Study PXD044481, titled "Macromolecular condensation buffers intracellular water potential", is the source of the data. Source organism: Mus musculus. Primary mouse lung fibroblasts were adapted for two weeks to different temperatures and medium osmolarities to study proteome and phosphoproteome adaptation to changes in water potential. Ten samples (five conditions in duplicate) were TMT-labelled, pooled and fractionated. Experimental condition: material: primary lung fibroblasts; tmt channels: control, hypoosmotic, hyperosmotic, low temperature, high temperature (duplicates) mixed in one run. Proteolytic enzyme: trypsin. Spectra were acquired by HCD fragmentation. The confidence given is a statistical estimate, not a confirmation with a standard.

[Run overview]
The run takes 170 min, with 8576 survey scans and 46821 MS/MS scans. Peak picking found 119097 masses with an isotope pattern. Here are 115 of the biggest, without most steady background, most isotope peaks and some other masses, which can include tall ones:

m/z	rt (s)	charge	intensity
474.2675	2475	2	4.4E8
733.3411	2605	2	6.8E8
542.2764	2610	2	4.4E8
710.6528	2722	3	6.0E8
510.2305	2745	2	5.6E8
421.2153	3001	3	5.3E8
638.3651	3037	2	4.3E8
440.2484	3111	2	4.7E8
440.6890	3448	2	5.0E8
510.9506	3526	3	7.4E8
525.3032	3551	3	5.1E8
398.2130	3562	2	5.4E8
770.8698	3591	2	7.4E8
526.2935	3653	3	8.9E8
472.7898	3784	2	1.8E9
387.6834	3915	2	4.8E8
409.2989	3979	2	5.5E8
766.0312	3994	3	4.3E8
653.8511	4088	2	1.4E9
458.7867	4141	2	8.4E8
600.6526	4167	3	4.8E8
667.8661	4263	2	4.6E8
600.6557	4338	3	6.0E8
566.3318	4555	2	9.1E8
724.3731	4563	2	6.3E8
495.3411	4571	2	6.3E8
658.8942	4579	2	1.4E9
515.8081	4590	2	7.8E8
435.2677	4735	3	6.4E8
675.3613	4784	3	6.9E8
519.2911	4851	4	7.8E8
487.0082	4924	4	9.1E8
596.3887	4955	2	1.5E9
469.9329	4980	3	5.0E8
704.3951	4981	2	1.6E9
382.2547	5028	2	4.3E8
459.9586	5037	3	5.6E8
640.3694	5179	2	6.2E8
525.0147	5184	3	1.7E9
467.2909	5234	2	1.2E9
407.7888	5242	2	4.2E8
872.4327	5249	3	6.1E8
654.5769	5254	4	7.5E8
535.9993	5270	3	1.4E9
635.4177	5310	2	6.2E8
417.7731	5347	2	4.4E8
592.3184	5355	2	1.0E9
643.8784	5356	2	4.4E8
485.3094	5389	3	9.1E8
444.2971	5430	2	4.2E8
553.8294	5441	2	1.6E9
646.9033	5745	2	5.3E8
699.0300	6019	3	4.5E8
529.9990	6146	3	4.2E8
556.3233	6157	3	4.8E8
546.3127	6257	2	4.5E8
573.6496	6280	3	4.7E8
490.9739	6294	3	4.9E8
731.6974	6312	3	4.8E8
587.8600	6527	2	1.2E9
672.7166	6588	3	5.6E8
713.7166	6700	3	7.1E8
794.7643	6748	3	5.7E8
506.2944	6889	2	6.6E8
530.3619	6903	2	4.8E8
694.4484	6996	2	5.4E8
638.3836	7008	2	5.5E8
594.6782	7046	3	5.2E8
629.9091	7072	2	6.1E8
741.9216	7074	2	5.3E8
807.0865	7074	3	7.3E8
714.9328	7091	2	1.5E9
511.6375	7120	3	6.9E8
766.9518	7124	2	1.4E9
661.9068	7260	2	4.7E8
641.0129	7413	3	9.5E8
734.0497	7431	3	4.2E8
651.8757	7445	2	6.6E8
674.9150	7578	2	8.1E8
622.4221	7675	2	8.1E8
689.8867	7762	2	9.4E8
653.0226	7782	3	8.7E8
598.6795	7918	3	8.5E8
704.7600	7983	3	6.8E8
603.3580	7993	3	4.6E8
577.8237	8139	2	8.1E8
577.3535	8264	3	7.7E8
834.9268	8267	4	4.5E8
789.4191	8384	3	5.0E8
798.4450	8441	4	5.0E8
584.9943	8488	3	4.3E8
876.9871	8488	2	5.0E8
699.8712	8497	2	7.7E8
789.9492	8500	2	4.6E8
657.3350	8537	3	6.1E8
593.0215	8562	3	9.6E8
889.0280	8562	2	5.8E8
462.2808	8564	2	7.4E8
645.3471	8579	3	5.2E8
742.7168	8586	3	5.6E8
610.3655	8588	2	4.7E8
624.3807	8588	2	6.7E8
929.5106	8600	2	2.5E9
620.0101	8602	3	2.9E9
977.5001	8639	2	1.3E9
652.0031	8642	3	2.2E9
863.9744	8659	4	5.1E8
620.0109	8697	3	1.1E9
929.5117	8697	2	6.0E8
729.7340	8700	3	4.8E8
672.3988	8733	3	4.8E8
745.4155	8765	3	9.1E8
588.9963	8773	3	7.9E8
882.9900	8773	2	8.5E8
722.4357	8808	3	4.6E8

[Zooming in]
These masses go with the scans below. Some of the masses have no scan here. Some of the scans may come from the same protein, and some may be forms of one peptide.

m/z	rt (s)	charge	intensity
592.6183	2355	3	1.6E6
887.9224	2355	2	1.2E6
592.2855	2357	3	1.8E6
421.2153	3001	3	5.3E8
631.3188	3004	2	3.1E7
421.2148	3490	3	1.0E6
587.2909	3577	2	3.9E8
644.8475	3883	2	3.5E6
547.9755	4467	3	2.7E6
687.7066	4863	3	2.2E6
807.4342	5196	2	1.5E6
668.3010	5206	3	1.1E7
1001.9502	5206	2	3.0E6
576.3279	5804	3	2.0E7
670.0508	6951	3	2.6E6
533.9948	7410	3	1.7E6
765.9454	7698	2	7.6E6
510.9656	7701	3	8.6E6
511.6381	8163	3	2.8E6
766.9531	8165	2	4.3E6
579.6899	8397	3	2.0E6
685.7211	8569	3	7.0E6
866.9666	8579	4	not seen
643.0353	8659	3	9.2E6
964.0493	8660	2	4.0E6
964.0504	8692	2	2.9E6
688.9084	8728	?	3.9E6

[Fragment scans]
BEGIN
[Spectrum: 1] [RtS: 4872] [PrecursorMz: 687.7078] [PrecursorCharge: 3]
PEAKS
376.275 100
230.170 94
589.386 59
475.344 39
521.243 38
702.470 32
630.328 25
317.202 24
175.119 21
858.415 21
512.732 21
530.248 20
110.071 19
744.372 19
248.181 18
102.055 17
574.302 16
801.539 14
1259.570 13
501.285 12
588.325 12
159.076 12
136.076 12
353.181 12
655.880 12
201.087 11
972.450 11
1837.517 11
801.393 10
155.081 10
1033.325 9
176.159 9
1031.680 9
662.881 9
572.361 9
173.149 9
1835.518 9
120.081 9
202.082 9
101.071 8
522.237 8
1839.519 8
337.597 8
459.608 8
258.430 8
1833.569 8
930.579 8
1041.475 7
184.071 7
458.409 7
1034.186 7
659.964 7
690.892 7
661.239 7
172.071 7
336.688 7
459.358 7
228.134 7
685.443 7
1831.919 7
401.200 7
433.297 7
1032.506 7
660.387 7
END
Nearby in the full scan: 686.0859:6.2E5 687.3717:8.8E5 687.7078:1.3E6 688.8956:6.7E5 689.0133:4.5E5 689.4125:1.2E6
Annotation:
102.055	E immonium
159.076	int. SA
172.071	int. NG
184.071	int. NS-H2O
201.087	int. AE
202.082	int. NS
228.134	int. LN
230.170	intact tag
317.202	b1
376.275	y1
475.344	y2
501.285	b3
572.361	y3-NH3
589.386	y3
630.328	b4
685.443	y4-NH3
702.470	y4
744.372	b5
801.393	b6
801.539	y5
858.415	b7
930.579	y6
972.450	b8
1041.475	b9-H2O
1259.570	b11
Proposed peptide: (+229.16)-SPSENGGNSAEVLNVK(+229.16) selected as M+1, confident, 99%
Source protein: Myosin light chain kinase, smooth muscle (Mylk, Q6PDN3)

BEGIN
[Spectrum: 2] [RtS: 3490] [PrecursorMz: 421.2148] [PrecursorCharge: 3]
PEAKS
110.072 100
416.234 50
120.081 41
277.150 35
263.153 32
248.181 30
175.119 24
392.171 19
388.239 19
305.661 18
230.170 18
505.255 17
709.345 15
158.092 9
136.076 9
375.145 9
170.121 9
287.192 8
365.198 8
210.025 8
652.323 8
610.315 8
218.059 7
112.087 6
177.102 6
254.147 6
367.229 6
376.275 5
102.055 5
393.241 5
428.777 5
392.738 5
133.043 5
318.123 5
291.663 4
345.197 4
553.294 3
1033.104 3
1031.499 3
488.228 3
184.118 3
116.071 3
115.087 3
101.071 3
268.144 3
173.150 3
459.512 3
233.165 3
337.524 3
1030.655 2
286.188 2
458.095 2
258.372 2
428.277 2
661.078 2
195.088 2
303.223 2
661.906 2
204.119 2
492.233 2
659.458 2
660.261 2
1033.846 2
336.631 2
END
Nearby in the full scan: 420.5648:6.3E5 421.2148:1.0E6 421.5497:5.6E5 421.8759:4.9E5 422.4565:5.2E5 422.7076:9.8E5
Annotation:
102.055	E immonium
110.072	H immonium
112.087	R-NH3 immonium
120.081	F immonium
133.043	C(cam) immonium
158.092	y1-NH3
175.119	y1
195.088	int. HG
218.059	int. GC(+57.02)
230.170	intact tag
268.144	b3-H2O 2+
277.150	b3 2+
287.192	b1
305.661	b4 2+
318.123	y2-NH3
375.145	y3-NH3
388.239	a2
392.171	y3
416.234	b2
488.228	y8 2+
505.255	y4
553.294	b3
610.315	b4
652.323	y5
709.345	y6
Proposed peptide: (+229.16)-GEHGFIGC(+57.02)R, confident, 99%
Source protein: Fascin (Fscn1, Q61553)

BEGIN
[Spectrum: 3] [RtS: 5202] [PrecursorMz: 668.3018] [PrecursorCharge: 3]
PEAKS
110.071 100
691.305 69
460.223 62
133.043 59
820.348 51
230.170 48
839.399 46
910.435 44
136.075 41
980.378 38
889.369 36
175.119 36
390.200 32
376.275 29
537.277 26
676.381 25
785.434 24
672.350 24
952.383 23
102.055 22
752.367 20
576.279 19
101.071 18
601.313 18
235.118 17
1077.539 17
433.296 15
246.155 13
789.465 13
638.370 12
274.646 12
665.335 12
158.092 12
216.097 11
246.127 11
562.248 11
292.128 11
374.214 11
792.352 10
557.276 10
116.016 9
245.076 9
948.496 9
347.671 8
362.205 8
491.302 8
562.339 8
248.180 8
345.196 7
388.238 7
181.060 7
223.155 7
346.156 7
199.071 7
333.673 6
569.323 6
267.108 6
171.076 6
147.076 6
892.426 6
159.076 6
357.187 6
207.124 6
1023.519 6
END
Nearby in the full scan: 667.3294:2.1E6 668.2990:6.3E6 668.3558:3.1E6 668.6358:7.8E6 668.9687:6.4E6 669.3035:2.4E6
Annotation:
101.071	Q immonium
102.055	E immonium
133.043	C(cam) immonium
136.075	Y immonium
158.092	y1-NH3
175.119	y1
230.170	intact tag
246.155	y2
357.187	y3-NH3
362.205	a1
374.214	y3
390.200	b1
537.277	y4
576.279	b2
665.335	y5
691.305	b3
752.367	y6
792.352	a4
820.348	b4
839.399	y7
892.426	y8-H2O
910.435	y8
952.383	a5
980.378	b5
1023.519	y9
Proposed peptide: (+229.16)-C(+57.02)WDEC(+57.02)IASSQYQAR, confident, 99%
Source protein: Xanthine dehydrogenase/oxidase (Xdh, Q00519)

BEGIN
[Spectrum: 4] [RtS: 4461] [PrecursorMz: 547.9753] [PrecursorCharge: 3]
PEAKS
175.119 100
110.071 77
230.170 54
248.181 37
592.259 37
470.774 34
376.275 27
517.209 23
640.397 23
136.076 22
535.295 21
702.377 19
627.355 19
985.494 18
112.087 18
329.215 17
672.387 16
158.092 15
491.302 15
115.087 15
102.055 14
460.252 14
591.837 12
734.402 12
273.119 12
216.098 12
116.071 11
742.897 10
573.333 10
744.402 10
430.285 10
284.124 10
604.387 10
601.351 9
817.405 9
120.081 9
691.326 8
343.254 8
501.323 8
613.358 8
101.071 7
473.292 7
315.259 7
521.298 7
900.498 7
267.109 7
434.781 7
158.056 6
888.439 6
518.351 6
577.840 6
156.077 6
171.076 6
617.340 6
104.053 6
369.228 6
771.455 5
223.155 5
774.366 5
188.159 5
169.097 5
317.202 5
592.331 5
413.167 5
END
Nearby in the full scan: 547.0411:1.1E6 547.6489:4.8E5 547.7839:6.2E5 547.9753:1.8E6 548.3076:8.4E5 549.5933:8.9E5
Annotation:
102.055	E immonium
112.087	R-NH3 immonium
158.092	y1-NH3
175.119	y1
230.170	intact tag
273.119	y2-NH3
284.124	int. PAD
315.259	a1
329.215	b4 2+
343.254	b1
369.228	b5-NH3 2+
413.167	int. PADE
430.285	b2
460.252	y4
470.774	b7 2+
501.323	b3
535.295	b8 2+
573.333	y5
591.837	b9 2+
627.355	b10 2+
640.397	b4-NH3
702.377	y6
734.402	b12 2+
817.405	y7
888.439	y8
985.494	y9
Proposed peptide: (+229.16)-LSARPADEIAVDR, confident, 99%
Source protein: Fascin (Fscn1, Q61553)

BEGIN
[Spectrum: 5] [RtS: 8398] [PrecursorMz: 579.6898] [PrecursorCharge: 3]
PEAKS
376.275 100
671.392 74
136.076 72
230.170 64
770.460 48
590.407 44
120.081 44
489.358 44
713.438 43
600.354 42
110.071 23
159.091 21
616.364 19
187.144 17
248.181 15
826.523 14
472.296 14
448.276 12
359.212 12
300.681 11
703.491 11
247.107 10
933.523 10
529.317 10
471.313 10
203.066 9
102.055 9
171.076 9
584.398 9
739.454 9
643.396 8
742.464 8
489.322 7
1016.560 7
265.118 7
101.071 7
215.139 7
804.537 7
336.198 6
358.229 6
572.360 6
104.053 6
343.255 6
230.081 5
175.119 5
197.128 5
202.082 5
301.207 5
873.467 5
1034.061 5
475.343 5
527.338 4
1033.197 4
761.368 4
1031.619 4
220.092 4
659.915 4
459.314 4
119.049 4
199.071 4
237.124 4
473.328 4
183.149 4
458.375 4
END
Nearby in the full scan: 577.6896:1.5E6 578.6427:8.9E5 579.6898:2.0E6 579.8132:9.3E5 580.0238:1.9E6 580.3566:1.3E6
Annotation:
101.071	Q immonium
102.055	E immonium
136.076	Y immonium
187.144	int. TL-CO
197.128	int. TL-H2O
215.139	int. TL
230.170	intact tag
237.124	int. YT-CO
247.107	int. YT-H2O
265.118	int. YT
359.212	b1
376.275	y1
472.296	b2
489.358	y2
572.360	a3
590.407	y3
600.354	b3
643.396	a4
671.392	b4
703.491	y4
742.464	a5
770.460	b5
804.537	y5
933.523	b6
1016.560	b7-H2O
Proposed peptide: (+229.16)-ELQAVYTLTLK(+229.16), confident, 99%
Source protein: FAT atypical cadherin 1 (Fat1, A0A1L1SQU7)

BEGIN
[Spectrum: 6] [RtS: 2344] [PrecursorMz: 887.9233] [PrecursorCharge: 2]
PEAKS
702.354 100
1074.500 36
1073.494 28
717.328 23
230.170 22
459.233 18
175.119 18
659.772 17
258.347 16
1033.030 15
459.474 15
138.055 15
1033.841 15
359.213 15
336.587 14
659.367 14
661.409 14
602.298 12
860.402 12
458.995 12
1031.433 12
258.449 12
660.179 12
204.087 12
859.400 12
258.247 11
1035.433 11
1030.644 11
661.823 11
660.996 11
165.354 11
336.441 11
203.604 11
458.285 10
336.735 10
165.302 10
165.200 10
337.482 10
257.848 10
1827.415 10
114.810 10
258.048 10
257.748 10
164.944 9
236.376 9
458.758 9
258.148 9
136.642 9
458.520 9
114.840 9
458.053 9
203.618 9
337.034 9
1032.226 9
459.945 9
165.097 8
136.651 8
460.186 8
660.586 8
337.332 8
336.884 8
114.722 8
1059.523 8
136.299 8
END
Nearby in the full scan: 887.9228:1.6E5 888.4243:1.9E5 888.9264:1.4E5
Annotation:
175.119	y1
230.170	intact tag
359.213	b1
602.298	b3
702.354	y7
717.328	b4
859.400	b6
860.402	b6 13C
1073.494	b8
1074.500	b8 13C
Proposed peptide: (+229.16)-EQDDAAVDPSSQAGR, probable, 90%
Source protein: Protein Noxp20 (Fam114a1, Q9D281)

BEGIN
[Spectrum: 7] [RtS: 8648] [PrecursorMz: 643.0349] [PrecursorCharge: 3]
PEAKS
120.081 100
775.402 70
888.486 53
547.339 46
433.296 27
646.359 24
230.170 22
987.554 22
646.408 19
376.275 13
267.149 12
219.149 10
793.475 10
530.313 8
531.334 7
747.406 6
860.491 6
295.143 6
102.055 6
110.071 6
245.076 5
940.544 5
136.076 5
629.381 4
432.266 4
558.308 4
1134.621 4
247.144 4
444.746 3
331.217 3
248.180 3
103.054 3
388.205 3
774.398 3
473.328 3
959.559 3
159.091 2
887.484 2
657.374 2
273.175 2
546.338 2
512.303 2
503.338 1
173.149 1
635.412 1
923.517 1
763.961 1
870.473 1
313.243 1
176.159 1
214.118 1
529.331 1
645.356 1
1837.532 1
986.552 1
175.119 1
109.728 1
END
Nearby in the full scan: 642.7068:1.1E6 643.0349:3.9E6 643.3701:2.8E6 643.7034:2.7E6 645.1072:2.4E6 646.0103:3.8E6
Annotation:
102.055	E immonium
120.081	F immonium
214.118	int. VN
219.149	int. VF-CO
230.170	intact tag
245.076	int. DE
247.144	int. VF
267.149	int. FF-CO
295.143	int. FF
331.217	b1
376.275	y1
432.266	b2
433.296	y2
503.338	a3
529.331	y3-H2O
530.313	y3-NH3
531.334	b3
547.339	y3
629.381	y4-NH3
646.359	b4
646.408	y4
747.406	a5
775.402	b5
793.475	y5
860.491	a6
870.473	b6-H2O
888.486	b6
923.517	y6-NH3
940.544	y6
959.559	a7
987.554	b7
1134.621	b8
Proposed peptide: (+229.16)-TTVDELVFFVNGK(+229.16), confident, 99%
Source protein: Xanthine dehydrogenase/oxidase (Xdh, Q00519)

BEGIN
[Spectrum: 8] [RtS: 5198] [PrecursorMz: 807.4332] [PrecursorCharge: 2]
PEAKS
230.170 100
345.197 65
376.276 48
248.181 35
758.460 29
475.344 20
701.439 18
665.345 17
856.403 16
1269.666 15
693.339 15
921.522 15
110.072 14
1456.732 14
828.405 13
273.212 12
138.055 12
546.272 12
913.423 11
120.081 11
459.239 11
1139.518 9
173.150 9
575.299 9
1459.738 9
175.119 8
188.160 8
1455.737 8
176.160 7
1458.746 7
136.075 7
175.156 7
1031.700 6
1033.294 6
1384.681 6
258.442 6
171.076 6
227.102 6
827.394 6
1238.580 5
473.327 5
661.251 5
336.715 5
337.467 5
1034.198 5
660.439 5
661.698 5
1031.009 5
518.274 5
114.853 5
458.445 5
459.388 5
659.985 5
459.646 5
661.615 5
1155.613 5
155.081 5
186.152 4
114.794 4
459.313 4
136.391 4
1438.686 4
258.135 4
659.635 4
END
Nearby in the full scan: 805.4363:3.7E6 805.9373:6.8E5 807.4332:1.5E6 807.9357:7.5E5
Annotation:
120.081	F immonium
136.075	Y immonium
155.081	int. GP
227.102	int. PE
230.170	intact tag
345.197	b1
376.276	y1
459.239	b2
475.344	y2
518.274	a3
546.272	b3
665.345	a4
693.339	b4
701.439	y4
758.460	y5
828.405	a5
856.403	b5
913.423	b6
921.522	y6
1139.518	b8
1155.613	y8
1238.580	b9
1269.666	y9
Proposed peptide: (+229.16)-N(+0.98)NSFYGPEVK(+229.16), confident, 99%
Source protein: Xanthine dehydrogenase/oxidase (Xdh, Q00519)

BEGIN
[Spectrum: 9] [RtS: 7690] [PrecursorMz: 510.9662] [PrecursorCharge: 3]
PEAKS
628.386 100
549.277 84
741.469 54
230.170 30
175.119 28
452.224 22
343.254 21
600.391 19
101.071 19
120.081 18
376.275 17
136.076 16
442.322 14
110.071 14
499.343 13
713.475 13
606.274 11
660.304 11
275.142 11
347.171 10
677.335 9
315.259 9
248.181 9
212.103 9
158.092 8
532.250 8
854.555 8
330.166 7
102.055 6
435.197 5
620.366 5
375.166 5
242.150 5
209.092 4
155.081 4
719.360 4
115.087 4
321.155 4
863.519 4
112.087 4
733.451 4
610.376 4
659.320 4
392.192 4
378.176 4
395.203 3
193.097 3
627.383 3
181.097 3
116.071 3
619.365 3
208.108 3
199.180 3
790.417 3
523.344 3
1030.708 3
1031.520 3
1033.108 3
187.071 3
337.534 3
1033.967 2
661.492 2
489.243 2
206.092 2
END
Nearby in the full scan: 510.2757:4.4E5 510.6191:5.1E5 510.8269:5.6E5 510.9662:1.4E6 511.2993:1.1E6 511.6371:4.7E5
Annotation:
101.071	Q immonium
102.055	E immonium
112.087	R-NH3 immonium
136.076	Y immonium
155.081	int. PG
158.092	y1-NH3
175.119	y1
187.071	int. GE
212.103	int. PGG
230.170	intact tag
242.150	int. LQ
275.142	y5 2+
315.259	a1
321.155	y2-NH3
343.254	b1
375.166	int. PGGY
378.176	y3-NH3
395.203	y3
435.197	y4-NH3
442.322	b2
452.224	y4
499.343	b3
532.250	y5-NH3
549.277	y5
600.391	a4
610.376	b4-H2O
628.386	b4
660.304	y6-NH3
677.335	y6
713.475	a5
741.469	b5
790.417	y7
854.555	b6
Proposed peptide: (+229.16)-IVGELLQPGGYR, confident, 99%
Source protein: Squalene monooxygenase (Sqle, P52019)

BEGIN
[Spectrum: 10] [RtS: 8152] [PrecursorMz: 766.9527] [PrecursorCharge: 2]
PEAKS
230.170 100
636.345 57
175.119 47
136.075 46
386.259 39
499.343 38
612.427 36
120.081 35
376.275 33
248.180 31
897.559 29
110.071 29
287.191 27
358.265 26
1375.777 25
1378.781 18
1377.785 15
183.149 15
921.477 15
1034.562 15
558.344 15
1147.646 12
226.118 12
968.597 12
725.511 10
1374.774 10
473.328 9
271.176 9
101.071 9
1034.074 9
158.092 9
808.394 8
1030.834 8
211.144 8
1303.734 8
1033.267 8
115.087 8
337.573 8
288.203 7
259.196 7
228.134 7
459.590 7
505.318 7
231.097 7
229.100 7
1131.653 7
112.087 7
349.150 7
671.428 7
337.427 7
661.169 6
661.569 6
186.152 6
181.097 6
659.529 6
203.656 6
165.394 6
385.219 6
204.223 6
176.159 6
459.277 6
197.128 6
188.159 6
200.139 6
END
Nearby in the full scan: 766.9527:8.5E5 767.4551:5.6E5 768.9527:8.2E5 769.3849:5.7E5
Annotation:
112.087	R-NH3 immonium
136.075	Y immonium
158.092	y1-NH3
175.119	y1
200.139	int. NL-CO
228.134	int. NL
230.170	intact tag
259.196	a1
271.176	y2-NH3
287.191	b1
288.203	y2
349.150	int. AYN
358.265	a2
385.219	y3-NH3
386.259	b2
499.343	b3
612.427	b4
636.345	y5
725.511	b5
808.394	y7
897.559	b7
921.477	y8
968.597	b8
1034.562	y9
1131.653	b9
1147.646	y10
Proposed peptide: (+229.16)-GVLILGDAYNLR, confident, 99%
Source protein: Squalene monooxygenase (Sqle, P52019)

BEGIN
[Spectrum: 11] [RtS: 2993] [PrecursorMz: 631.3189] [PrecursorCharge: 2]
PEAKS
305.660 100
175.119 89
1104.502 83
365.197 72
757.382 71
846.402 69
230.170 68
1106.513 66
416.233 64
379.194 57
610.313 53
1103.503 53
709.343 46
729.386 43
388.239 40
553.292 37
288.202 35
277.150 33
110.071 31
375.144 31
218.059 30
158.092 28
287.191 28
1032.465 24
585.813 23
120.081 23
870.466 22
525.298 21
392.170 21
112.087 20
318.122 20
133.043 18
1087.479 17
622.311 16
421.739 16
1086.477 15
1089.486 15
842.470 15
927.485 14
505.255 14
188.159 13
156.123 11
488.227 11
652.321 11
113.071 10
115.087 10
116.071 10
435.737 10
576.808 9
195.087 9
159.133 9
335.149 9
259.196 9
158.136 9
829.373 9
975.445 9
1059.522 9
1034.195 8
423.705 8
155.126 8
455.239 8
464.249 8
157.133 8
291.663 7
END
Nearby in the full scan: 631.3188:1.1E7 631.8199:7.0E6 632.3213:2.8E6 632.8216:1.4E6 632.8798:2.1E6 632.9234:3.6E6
Same neutral mass as scan 2, in a different charge state, but 8 min earlier. Shared peaks include that scan's b4, b4 2+, y1, y3, y4, y5, y6 and y8 2+.
Annotation:
110.071	H immonium
112.087	R-NH3 immonium
120.081	F immonium
133.043	C(cam) immonium
158.092	y1-NH3
175.119	y1
195.087	int. HG
218.059	int. GC(+57.02)
230.170	intact tag
259.196	a1
287.191	b1
305.660	b4 2+
318.122	y2-NH3
335.149	y2
375.144	y3-NH3
379.194	b5 2+
388.239	a2
392.170	y3
416.233	b2
423.705	y7 2+
435.737	b6 2+
455.239	b7-H2O 2+
464.249	b7 2+
488.227	y8 2+
505.255	y4
525.298	a3
553.292	b3
610.313	b4
622.311	parent-H2O 2+
652.321	y5
709.343	y6
729.386	a5
757.382	b5
829.373	y7-NH3
842.470	a6
846.402	y7
870.466	b6
927.485	b7
975.445	y8
Proposed peptide: (+229.16)-GEHGFIGC(+57.02)R, confident, 99%
Source protein: Fascin (Fscn1, Q61553)

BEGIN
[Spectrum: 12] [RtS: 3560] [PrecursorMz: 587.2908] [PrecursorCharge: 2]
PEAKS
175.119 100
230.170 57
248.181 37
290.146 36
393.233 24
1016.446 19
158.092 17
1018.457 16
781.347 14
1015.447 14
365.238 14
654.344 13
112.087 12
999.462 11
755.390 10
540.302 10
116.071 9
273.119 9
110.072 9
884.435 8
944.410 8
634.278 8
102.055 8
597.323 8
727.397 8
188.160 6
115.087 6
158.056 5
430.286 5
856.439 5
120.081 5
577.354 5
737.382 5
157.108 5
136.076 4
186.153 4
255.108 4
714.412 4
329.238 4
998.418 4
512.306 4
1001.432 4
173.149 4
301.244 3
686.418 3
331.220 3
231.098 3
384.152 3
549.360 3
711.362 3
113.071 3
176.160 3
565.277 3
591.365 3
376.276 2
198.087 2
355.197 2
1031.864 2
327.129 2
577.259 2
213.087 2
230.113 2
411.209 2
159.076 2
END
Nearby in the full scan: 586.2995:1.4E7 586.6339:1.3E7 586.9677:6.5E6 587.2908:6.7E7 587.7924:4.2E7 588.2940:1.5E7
Annotation:
102.055	E immonium
112.087	R-NH3 immonium
120.081	F immonium
136.076	Y immonium
157.108	y1-H2O
158.092	y1-NH3
159.076	int. GT
175.119	y1
213.087	int. TE-H2O
230.170	intact tag
231.098	int. TE
273.119	y2-NH3
290.146	y2
365.238	a1
393.233	b1
512.306	a2
540.302	b2
577.259	y5
597.323	b3
634.278	y6
654.344	b4
727.397	a5
737.382	b5-H2O
755.390	b5
781.347	y7
856.439	a6
884.435	b6
999.462	b7
Proposed peptide: (+229.16)-YFGGTEDR, confident, 99%
Source protein: Fascin (Fscn1, Q61553)

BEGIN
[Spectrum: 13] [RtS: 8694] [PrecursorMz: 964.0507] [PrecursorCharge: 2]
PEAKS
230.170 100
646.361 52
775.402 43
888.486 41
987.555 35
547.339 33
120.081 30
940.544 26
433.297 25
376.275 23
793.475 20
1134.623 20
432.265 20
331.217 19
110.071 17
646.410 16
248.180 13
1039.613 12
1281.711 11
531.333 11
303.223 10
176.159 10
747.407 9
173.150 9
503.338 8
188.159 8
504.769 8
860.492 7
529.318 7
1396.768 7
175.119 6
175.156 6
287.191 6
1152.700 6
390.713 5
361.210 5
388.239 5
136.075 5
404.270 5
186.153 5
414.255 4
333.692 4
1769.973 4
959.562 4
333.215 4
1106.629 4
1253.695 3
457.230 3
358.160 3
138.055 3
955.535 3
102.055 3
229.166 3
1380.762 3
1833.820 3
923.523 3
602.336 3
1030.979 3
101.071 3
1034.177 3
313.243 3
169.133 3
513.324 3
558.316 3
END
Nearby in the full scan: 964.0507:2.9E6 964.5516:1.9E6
The same neutral mass as scan 7, at another charge. The peaks in common include scan 7's b7, b8, y1, y2, y3, y4, y5 and y6.
Annotation:
102.055	E immonium
120.081	F immonium
230.170	intact tag
303.223	a1
331.217	b1
358.160	int. DEL
376.275	y1
404.270	a2
414.255	b2-H2O
432.265	b2
433.297	y2
457.230	int. VDEL
503.338	a3
513.324	b3-H2O
531.333	b3
547.339	y3
646.361	b4
646.410	y4
747.407	a5
775.402	b5
793.475	y5
860.492	a6
888.486	b6
923.523	y6-NH3
940.544	y6
955.535	parent-NH3 2+
959.562	a7
987.555	b7
1039.613	y7
1106.629	a8
1134.623	b8
1152.700	y8
1380.762	b10
1396.768	y10
Proposed peptide: (+229.16)-TTVDELVFFVNGK(+229.16), confident, 99%
Source protein: Xanthine dehydrogenase/oxidase (Xdh, Q00519)

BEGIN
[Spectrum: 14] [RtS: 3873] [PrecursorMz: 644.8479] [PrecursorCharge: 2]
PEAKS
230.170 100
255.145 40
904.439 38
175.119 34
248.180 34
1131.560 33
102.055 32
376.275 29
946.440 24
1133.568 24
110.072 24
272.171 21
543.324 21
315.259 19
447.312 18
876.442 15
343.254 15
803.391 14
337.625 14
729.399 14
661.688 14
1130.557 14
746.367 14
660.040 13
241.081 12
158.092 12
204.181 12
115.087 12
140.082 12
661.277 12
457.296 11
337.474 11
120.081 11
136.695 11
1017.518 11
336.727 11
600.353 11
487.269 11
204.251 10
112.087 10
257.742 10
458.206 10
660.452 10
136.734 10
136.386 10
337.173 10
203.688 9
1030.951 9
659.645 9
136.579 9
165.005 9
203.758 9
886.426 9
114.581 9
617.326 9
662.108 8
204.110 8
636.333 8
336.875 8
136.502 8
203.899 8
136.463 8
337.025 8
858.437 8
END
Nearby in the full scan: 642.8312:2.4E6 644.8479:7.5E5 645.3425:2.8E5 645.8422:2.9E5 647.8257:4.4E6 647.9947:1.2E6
Annotation:
102.055	E immonium
112.087	R-NH3 immonium
158.092	y1-NH3
175.119	y1
230.170	intact tag
255.145	y2-NH3
272.171	y2
315.259	a1
343.254	b1
457.296	b2
543.324	y5
617.326	b3
636.333	parent-NH3 2+
746.367	b4
803.391	b5
876.442	a6
886.426	b6-H2O
904.439	b6
946.440	y8
1017.518	b7
Proposed peptide: (+229.16)-INC(+57.02)EGTIPR, confident, 99%
Source protein: FAT atypical cadherin 1 (Fat1, A0A1L1SQU7)

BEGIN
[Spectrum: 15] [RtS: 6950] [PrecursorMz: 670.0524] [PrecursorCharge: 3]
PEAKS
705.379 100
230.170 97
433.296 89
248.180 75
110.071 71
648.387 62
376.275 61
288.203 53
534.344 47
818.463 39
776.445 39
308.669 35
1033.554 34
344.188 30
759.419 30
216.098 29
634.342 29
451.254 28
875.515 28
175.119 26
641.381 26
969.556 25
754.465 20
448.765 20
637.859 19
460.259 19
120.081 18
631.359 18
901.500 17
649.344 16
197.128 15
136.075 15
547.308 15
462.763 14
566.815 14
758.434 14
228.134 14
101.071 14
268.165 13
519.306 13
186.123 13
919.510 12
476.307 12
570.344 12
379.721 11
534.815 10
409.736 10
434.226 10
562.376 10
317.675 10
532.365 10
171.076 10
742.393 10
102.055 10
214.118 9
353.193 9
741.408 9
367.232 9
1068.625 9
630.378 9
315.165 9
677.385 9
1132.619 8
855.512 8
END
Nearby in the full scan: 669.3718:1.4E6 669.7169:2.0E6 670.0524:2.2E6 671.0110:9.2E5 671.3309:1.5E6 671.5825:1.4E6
Annotation:
101.071	Q immonium
186.123	int. NV-CO
214.118	int. NV
216.098	int. TN
228.134	int. VQ
230.170	intact tag
315.165	int. TNV
376.275	y1
379.721	y5-H2O 2+
433.296	y2
434.226	b2
534.344	y3
547.308	b3
570.344	b4-CH4SO
630.378	y4-H2O
631.359	y4-NH3
634.342	b4
641.381	b5-CH4SO
648.387	y4
677.385	a5
705.379	b5
754.465	b6-CH4SO
758.434	y5-H2O
759.419	y5-NH3
776.445	y5
818.463	b6
855.512	b7-CH4SO
875.515	y6
901.500	b7-H2O
919.510	b7
969.556	b8-CH4SO
1033.554	b8
1068.625	b9-CH4SO
1132.619	b9
Proposed peptide: (+229.16)-GM(+15.99)LSALTNVVQNTGK(+229.16) selected as M+1, probable, 90%
Source protein: Protein Noxp20 (Fam114a1, Q9D281)

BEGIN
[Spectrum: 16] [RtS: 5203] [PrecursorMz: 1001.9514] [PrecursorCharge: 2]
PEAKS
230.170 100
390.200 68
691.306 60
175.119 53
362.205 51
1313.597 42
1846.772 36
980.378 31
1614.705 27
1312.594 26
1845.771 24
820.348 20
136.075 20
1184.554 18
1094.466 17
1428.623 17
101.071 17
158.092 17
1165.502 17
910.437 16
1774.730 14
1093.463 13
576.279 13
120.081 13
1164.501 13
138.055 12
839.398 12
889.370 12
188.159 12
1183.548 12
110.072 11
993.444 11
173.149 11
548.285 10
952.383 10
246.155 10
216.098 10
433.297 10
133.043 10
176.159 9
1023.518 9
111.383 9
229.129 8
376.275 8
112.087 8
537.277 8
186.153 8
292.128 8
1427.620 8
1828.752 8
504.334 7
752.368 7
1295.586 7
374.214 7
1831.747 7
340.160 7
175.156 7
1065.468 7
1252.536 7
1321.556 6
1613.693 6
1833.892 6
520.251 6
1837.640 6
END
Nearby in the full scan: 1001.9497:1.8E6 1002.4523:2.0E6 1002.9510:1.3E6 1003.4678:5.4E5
The same neutral mass as scan 3, in a different charge state and at about the same time. The peaks in common include scan 3's y1, y2, y3, y4, y6, y7, y8 and y9.
Annotation:
101.071	Q immonium
112.087	R-NH3 immonium
133.043	C(cam) immonium
136.075	Y immonium
158.092	y1-NH3
175.119	y1
216.098	int. SQ
229.129	y2-NH3
230.170	intact tag
246.155	y2
292.128	int. QY
362.205	a1
374.214	y3
390.200	b1
520.251	y4-NH3
537.277	y4
548.285	a2
576.279	b2
691.306	b3
752.368	y6
820.348	b4
839.398	y7
910.437	y8
952.383	a5
980.378	b5
993.444	parent-NH3 2+
1023.518	y9
1065.468	a6
1093.463	b6
1094.466	b6 13C
1164.501	b7
1165.502	b7 13C
1183.548	y10
1312.594	y11
1313.597	y11 13C
1427.620	y12
1613.693	y13
Proposed peptide: (+229.16)-C(+57.02)WDEC(+57.02)IASSQYQAR, confident, 99%
Source protein: Xanthine dehydrogenase/oxidase (Xdh, Q00519)

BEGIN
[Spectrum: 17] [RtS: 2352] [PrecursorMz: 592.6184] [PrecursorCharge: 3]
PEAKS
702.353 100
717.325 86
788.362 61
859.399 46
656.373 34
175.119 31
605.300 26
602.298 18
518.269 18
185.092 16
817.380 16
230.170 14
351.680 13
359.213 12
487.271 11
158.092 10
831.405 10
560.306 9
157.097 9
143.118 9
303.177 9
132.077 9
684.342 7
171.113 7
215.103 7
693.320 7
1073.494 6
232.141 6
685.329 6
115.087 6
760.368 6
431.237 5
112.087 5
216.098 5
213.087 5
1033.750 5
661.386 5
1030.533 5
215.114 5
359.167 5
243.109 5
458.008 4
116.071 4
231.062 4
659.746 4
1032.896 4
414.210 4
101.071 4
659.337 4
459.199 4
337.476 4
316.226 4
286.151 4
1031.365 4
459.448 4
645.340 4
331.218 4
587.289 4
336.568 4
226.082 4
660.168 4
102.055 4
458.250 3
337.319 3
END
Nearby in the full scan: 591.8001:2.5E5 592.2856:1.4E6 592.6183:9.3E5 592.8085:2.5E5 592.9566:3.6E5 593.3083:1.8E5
Annotation:
101.071	Q immonium
102.055	E immonium
112.087	R-NH3 immonium
143.118	int. AV-CO
157.097	int. PS-CO
158.092	y1-NH3
171.113	int. AV
175.119	y1
185.092	int. PS
213.087	int. DP
215.103	int. VD
215.114	y2-NH3
216.098	int. SQ
230.170	intact tag
231.062	int. DD
232.141	y2
286.151	y3-NH3
303.177	y3
331.218	a1
351.680	y7 2+
359.213	b1
414.210	y4-NH3
431.237	y4
487.271	b2
518.269	y5
602.298	b3
605.300	y6
684.342	y7-H2O
685.329	y7-NH3
702.353	y7
717.325	b4
760.368	a5
788.362	b5
817.380	y8
831.405	a6
859.399	b6
1073.494	b8
Proposed peptide: (+229.16)-EQDDAAVDPSSQAGR selected as M+1, confident, 99%
Source protein: Protein Noxp20 (Fam114a1, Q9D281)

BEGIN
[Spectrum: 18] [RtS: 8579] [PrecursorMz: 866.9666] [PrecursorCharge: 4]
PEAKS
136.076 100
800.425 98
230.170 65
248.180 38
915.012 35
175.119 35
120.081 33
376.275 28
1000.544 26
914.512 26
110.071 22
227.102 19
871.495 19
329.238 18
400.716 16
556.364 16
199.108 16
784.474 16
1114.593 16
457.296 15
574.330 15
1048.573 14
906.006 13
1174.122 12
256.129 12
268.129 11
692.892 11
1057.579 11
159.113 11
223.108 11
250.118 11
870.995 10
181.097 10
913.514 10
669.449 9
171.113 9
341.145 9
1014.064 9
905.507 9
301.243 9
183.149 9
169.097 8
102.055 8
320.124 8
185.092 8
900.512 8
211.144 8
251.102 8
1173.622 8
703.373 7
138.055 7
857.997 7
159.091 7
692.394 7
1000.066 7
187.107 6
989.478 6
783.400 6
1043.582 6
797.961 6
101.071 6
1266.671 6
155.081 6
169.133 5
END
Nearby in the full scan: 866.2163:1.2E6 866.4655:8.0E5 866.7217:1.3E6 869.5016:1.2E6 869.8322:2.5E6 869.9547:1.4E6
Annotation:
101.071	Q immonium
102.055	E immonium
120.081	F immonium
136.076	Y immonium
159.113	int. SV-CO
169.097	int. SV-H2O
171.113	int. PT-CO
175.119	y1
181.097	int. PT-H2O
183.149	int. PL-CO
185.092	int. SP
187.107	int. SV
199.108	int. PT
211.144	int. PL
223.108	int. SY-CO
227.102	int. PE
230.170	intact tag
251.102	int. SY
301.243	a1
329.238	b1
341.145	int. PEN
400.716	y7 2+
457.296	b2
556.364	b3
574.330	y5
669.449	b4
692.394	b10 2+
692.892	b10 2+ 13C
703.373	y6
783.400	y7-NH3
784.474	b5
800.425	y7
870.995	b13 2+
871.495	b13 2+ 13C
905.507	b14-H2O 2+
906.006	b14-NH3 2+
913.514	y8
914.512	b14 2+
915.012	b14 2+ 13C
1000.544	y9
1048.573	b17-NH3 2+
1114.593	b8
1173.622	b19-NH3 2+
1174.122	b19-NH3 2+ 13C
1266.671	b21-NH3 2+
Proposed peptide: (+229.16)-VQVLDTNDLRPLFSPTSYSVSLPENTAIR selected as M+3, confident, 98%
Source protein: FAT atypical cadherin 1 (Fat1, A0A1L1SQU7)

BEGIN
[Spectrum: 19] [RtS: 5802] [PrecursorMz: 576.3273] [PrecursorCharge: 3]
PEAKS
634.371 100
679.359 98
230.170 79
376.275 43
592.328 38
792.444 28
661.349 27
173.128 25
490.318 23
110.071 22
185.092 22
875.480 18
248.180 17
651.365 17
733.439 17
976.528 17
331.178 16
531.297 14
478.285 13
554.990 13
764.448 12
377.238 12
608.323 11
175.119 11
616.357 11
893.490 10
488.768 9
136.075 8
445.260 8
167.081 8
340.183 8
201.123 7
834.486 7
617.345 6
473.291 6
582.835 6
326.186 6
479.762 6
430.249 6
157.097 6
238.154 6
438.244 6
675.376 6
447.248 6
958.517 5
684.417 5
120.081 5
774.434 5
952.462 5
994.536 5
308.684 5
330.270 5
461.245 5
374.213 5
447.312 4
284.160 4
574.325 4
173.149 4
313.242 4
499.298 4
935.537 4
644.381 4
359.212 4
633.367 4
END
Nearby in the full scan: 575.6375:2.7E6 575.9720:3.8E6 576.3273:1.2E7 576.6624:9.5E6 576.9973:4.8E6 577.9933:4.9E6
Annotation:
120.081	F immonium
157.097	int. VG
173.128	int. SL-CO
201.123	int. SL
230.170	intact tag
308.684	y4-H2O 2+
376.275	y1
377.238	b1
473.291	y2-NH3
478.285	b2
490.318	y2
592.328	b3
616.357	y4-H2O
617.345	y4-NH3
634.371	y4
651.365	a4
661.349	b4-H2O
679.359	b4
733.439	y5
764.448	a5
774.434	b5-H2O
792.444	b5
834.486	y6
875.480	b6-H2O
893.490	b6
935.537	y7
976.528	b7-H2O
994.536	b7
Proposed peptide: (+229.16)-FTNSLTTVGSNK(+229.16), confident, 99%
Source protein: Protein Noxp20 (Fam114a1, Q9D281)

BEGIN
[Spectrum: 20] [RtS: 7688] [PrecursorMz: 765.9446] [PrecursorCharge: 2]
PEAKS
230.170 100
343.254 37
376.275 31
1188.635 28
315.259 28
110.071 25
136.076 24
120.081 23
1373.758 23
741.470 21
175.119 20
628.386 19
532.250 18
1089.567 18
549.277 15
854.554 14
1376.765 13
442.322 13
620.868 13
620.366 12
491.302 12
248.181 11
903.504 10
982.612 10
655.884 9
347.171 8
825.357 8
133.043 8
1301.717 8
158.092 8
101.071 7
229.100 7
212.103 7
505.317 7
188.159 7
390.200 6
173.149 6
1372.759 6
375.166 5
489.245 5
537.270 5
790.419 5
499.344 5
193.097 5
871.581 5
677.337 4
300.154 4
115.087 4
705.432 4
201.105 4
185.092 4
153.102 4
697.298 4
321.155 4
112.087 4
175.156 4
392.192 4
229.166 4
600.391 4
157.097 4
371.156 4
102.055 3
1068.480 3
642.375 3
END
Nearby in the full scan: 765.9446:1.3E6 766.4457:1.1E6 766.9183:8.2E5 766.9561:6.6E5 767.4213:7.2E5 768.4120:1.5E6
The same neutral mass as scan 9, at another charge and at about the same time. Recurring here: that scan's b3, b4, b5, b6, y1, y5, y6 and y7.
Annotation:
101.071	Q immonium
102.055	E immonium
112.087	R-NH3 immonium
136.076	Y immonium
157.097	int. VG
158.092	y1-NH3
175.119	y1
212.103	int. PGG
230.170	intact tag
300.154	int. GEL
315.259	a1
321.155	y2-NH3
343.254	b1
375.166	int. PGGY
442.322	b2
499.344	b3
532.250	y5-NH3
549.277	y5
600.391	a4
628.386	b4
677.337	y6
741.470	b5
790.419	y7
854.554	b6
903.504	y8
982.612	b7
1089.567	y10
1188.635	y11
Proposed peptide: (+229.16)-IVGELLQPGGYR, confident, 99%
Source protein: Squalene monooxygenase (Sqle, P52019)

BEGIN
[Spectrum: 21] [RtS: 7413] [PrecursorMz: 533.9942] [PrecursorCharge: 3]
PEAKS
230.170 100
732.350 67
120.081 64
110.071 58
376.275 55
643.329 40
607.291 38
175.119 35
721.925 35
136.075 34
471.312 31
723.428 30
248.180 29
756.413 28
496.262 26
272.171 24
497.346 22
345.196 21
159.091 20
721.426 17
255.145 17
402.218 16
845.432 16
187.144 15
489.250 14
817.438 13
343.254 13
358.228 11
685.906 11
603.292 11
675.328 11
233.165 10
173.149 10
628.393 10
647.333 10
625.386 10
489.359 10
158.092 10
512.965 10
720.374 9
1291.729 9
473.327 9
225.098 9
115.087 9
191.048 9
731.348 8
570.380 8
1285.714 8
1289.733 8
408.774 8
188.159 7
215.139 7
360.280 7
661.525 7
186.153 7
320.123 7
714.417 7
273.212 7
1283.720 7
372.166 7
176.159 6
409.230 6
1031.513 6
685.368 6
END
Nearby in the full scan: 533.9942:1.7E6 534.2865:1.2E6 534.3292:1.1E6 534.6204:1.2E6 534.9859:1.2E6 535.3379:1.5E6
Annotation:
120.081	F immonium
230.170	intact tag
345.196	b1
376.275	y1
497.346	y4 2+
607.291	b3
628.393	y6 2+
720.374	b4
Proposed peptide: (+229.16)-DFDIFK(+229.16)K(+229.16), probable, 95%
Source protein: Complement C2 (C2, P21180)

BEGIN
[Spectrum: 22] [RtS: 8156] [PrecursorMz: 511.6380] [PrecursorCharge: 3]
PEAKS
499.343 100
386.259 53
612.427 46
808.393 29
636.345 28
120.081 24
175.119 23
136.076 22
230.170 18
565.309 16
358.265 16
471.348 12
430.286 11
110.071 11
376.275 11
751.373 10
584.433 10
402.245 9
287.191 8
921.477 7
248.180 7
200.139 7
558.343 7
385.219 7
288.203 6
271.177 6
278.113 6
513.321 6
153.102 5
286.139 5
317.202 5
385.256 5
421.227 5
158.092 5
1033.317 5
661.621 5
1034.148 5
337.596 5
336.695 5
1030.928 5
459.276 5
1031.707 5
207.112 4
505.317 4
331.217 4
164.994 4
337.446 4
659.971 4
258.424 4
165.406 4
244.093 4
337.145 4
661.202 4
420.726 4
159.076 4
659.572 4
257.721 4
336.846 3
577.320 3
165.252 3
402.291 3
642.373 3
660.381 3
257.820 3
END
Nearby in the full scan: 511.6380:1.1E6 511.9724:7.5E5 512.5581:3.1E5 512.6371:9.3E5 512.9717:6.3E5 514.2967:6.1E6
Same neutral mass as scan 10, in a different charge state and at about the same time. Shared peaks include that scan's b2, b3, b4, y1, y2, y5, y7 and y8.
Annotation:
136.076	Y immonium
158.092	y1-NH3
175.119	y1
230.170	intact tag
244.093	int. GDA
271.177	y2-NH3
278.113	int. YN
286.139	int. LGD
287.191	b1
288.203	y2
358.265	a2
385.219	y3-NH3
386.259	b2
402.245	y3
471.348	a3
499.343	b3
565.309	y4
584.433	a4
612.427	b4
636.345	y5
751.373	y6
808.393	y7
921.477	y8
Proposed peptide: (+229.16)-GVLILGDAYNLR, confident, 99%
Source protein: Squalene monooxygenase (Sqle, P52019)

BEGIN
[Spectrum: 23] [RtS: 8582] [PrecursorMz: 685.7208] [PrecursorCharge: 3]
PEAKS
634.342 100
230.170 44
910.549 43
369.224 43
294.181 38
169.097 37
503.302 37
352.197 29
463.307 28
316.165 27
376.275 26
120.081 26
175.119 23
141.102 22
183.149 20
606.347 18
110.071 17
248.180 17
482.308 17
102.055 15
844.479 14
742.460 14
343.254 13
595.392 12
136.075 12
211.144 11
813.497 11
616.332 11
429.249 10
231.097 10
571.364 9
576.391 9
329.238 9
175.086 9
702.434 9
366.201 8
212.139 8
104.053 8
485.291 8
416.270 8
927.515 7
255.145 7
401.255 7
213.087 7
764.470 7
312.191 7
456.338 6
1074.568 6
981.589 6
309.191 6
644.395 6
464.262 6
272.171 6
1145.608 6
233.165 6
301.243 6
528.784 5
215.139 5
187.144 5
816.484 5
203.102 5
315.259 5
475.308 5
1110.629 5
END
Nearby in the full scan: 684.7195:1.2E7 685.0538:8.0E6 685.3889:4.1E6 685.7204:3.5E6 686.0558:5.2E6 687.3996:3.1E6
Annotation:
102.055	E immonium
104.053	M immonium
120.081	F immonium
141.102	int. AP-CO
169.097	int. AP
175.119	y1
183.149	int. PL-CO
187.144	int. LT-CO
203.102	int. TE-CO
211.144	int. PL
213.087	int. TE-H2O
215.139	int. LT
230.170	intact tag
231.097	int. TE
255.145	y2-NH3
272.171	y2
294.181	int. PLT-H2O
301.243	a1
312.191	int. PLT
316.165	int. PAF
329.238	b1
352.197	y3-NH3
369.224	y3
416.270	b2
429.249	int. PAFI
475.308	a3
482.308	y4
485.291	b3-H2O
503.302	b3
595.392	y5
606.347	y11 2+
616.332	b4-H2O
634.342	b4
742.460	y6
813.497	y7
816.484	a6
844.479	b6
910.549	y8
927.515	b7-H2O
981.589	y9
1074.568	b8
1110.629	y10
1145.608	b9
Proposed peptide: (+229.16)-VSSMPLTEAPAFILPPR, confident, 99%
Source protein: Myosin light chain kinase, smooth muscle (Mylk, Q6PDN3)

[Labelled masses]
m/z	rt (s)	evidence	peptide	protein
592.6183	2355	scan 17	(+229.16)-EQDDAAVDPSSQAGR selected as M+1	Fam114a1
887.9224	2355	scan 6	(+229.16)-EQDDAAVDPSSQAGR	Fam114a1
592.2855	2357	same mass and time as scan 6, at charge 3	(+229.16)-EQDDAAVDPSSQAGR	Fam114a1
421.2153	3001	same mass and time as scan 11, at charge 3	(+229.16)-GEHGFIGC(+57.02)R	Fscn1
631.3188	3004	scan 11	(+229.16)-GEHGFIGC(+57.02)R	Fscn1
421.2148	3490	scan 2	(+229.16)-GEHGFIGC(+57.02)R	Fscn1
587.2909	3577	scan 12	(+229.16)-YFGGTEDR	Fscn1
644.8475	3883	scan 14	(+229.16)-INC(+57.02)EGTIPR	Fat1
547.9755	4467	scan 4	(+229.16)-LSARPADEIAVDR	Fscn1
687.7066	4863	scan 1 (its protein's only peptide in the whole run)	(+229.16)-SPSENGGNSAEVLNVK(+229.16) selected as M+1	Mylk (rests on one peptide)
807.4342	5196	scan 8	(+229.16)-N(+0.98)NSFYGPEVK(+229.16)	Xdh
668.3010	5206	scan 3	(+229.16)-C(+57.02)WDEC(+57.02)IASSQYQAR	Xdh
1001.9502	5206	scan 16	(+229.16)-C(+57.02)WDEC(+57.02)IASSQYQAR	Xdh
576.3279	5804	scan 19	(+229.16)-FTNSLTTVGSNK(+229.16)	Fam114a1
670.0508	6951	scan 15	(+229.16)-GM(+15.99)LSALTNVVQNTGK(+229.16) selected as M+1	Fam114a1
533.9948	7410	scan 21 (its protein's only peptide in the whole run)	(+229.16)-DFDIFK(+229.16)K(+229.16)	C2 (rests on one peptide)
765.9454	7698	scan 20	(+229.16)-IVGELLQPGGYR	Sqle
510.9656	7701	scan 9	(+229.16)-IVGELLQPGGYR	Sqle
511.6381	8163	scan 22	(+229.16)-GVLILGDAYNLR	Sqle
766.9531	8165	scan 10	(+229.16)-GVLILGDAYNLR	Sqle
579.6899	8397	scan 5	(+229.16)-ELQAVYTLTLK(+229.16)	Fat1
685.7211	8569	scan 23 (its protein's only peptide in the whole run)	(+229.16)-VSSMPLTEAPAFILPPR	Mylk (rests on one peptide)
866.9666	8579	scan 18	(+229.16)-VQVLDTNDLRPLFSPTSYSVSLPENTAIR selected as M+3	Fat1
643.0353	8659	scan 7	(+229.16)-TTVDELVFFVNGK(+229.16)	Xdh
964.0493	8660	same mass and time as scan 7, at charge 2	(+229.16)-TTVDELVFFVNGK(+229.16)	Xdh
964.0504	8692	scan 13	(+229.16)-TTVDELVFFVNGK(+229.16)	Xdh
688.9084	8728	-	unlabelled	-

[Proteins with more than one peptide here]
- Scans 1 and 23: 2 peptides of Myosin light chain kinase, smooth muscle (Mylk, Q6PDN3). These scans cover residues 24-40 and 978-993 of its 1941 residues.
- Scans 2, 4, 11 and 12: 3 peptides of Fascin (Fscn1, Q61553). These scans cover residues 111-118, 155-167 and 390-398 of its 493 residues.
- Scans 3, 7, 8, 13 and 16: 3 peptides of Xanthine dehydrogenase/oxidase (Xdh, Q00519). These scans cover residues 4-16, 707-716 and 970-983 of its 1335 residues.
- Scans 5, 14 and 18: 3 peptides of FAT atypical cadherin 1 (Fat1, A0A1L1SQU7). These scans cover residues 138-166, 573-581 and 3215-3225 of its 4645 residues.
- Scans 6, 15, 17 and 19: 3 peptides of Protein Noxp20 (Fam114a1, Q9D281). These scans cover residues 112-126, 208-222 and 505-516 of its 569 residues.
- Scans 9, 10, 20 and 22: 2 peptides of Squalene monooxygenase (Sqle, P52019). These scans cover residues 160-171 and 400-411 of its 572 residues.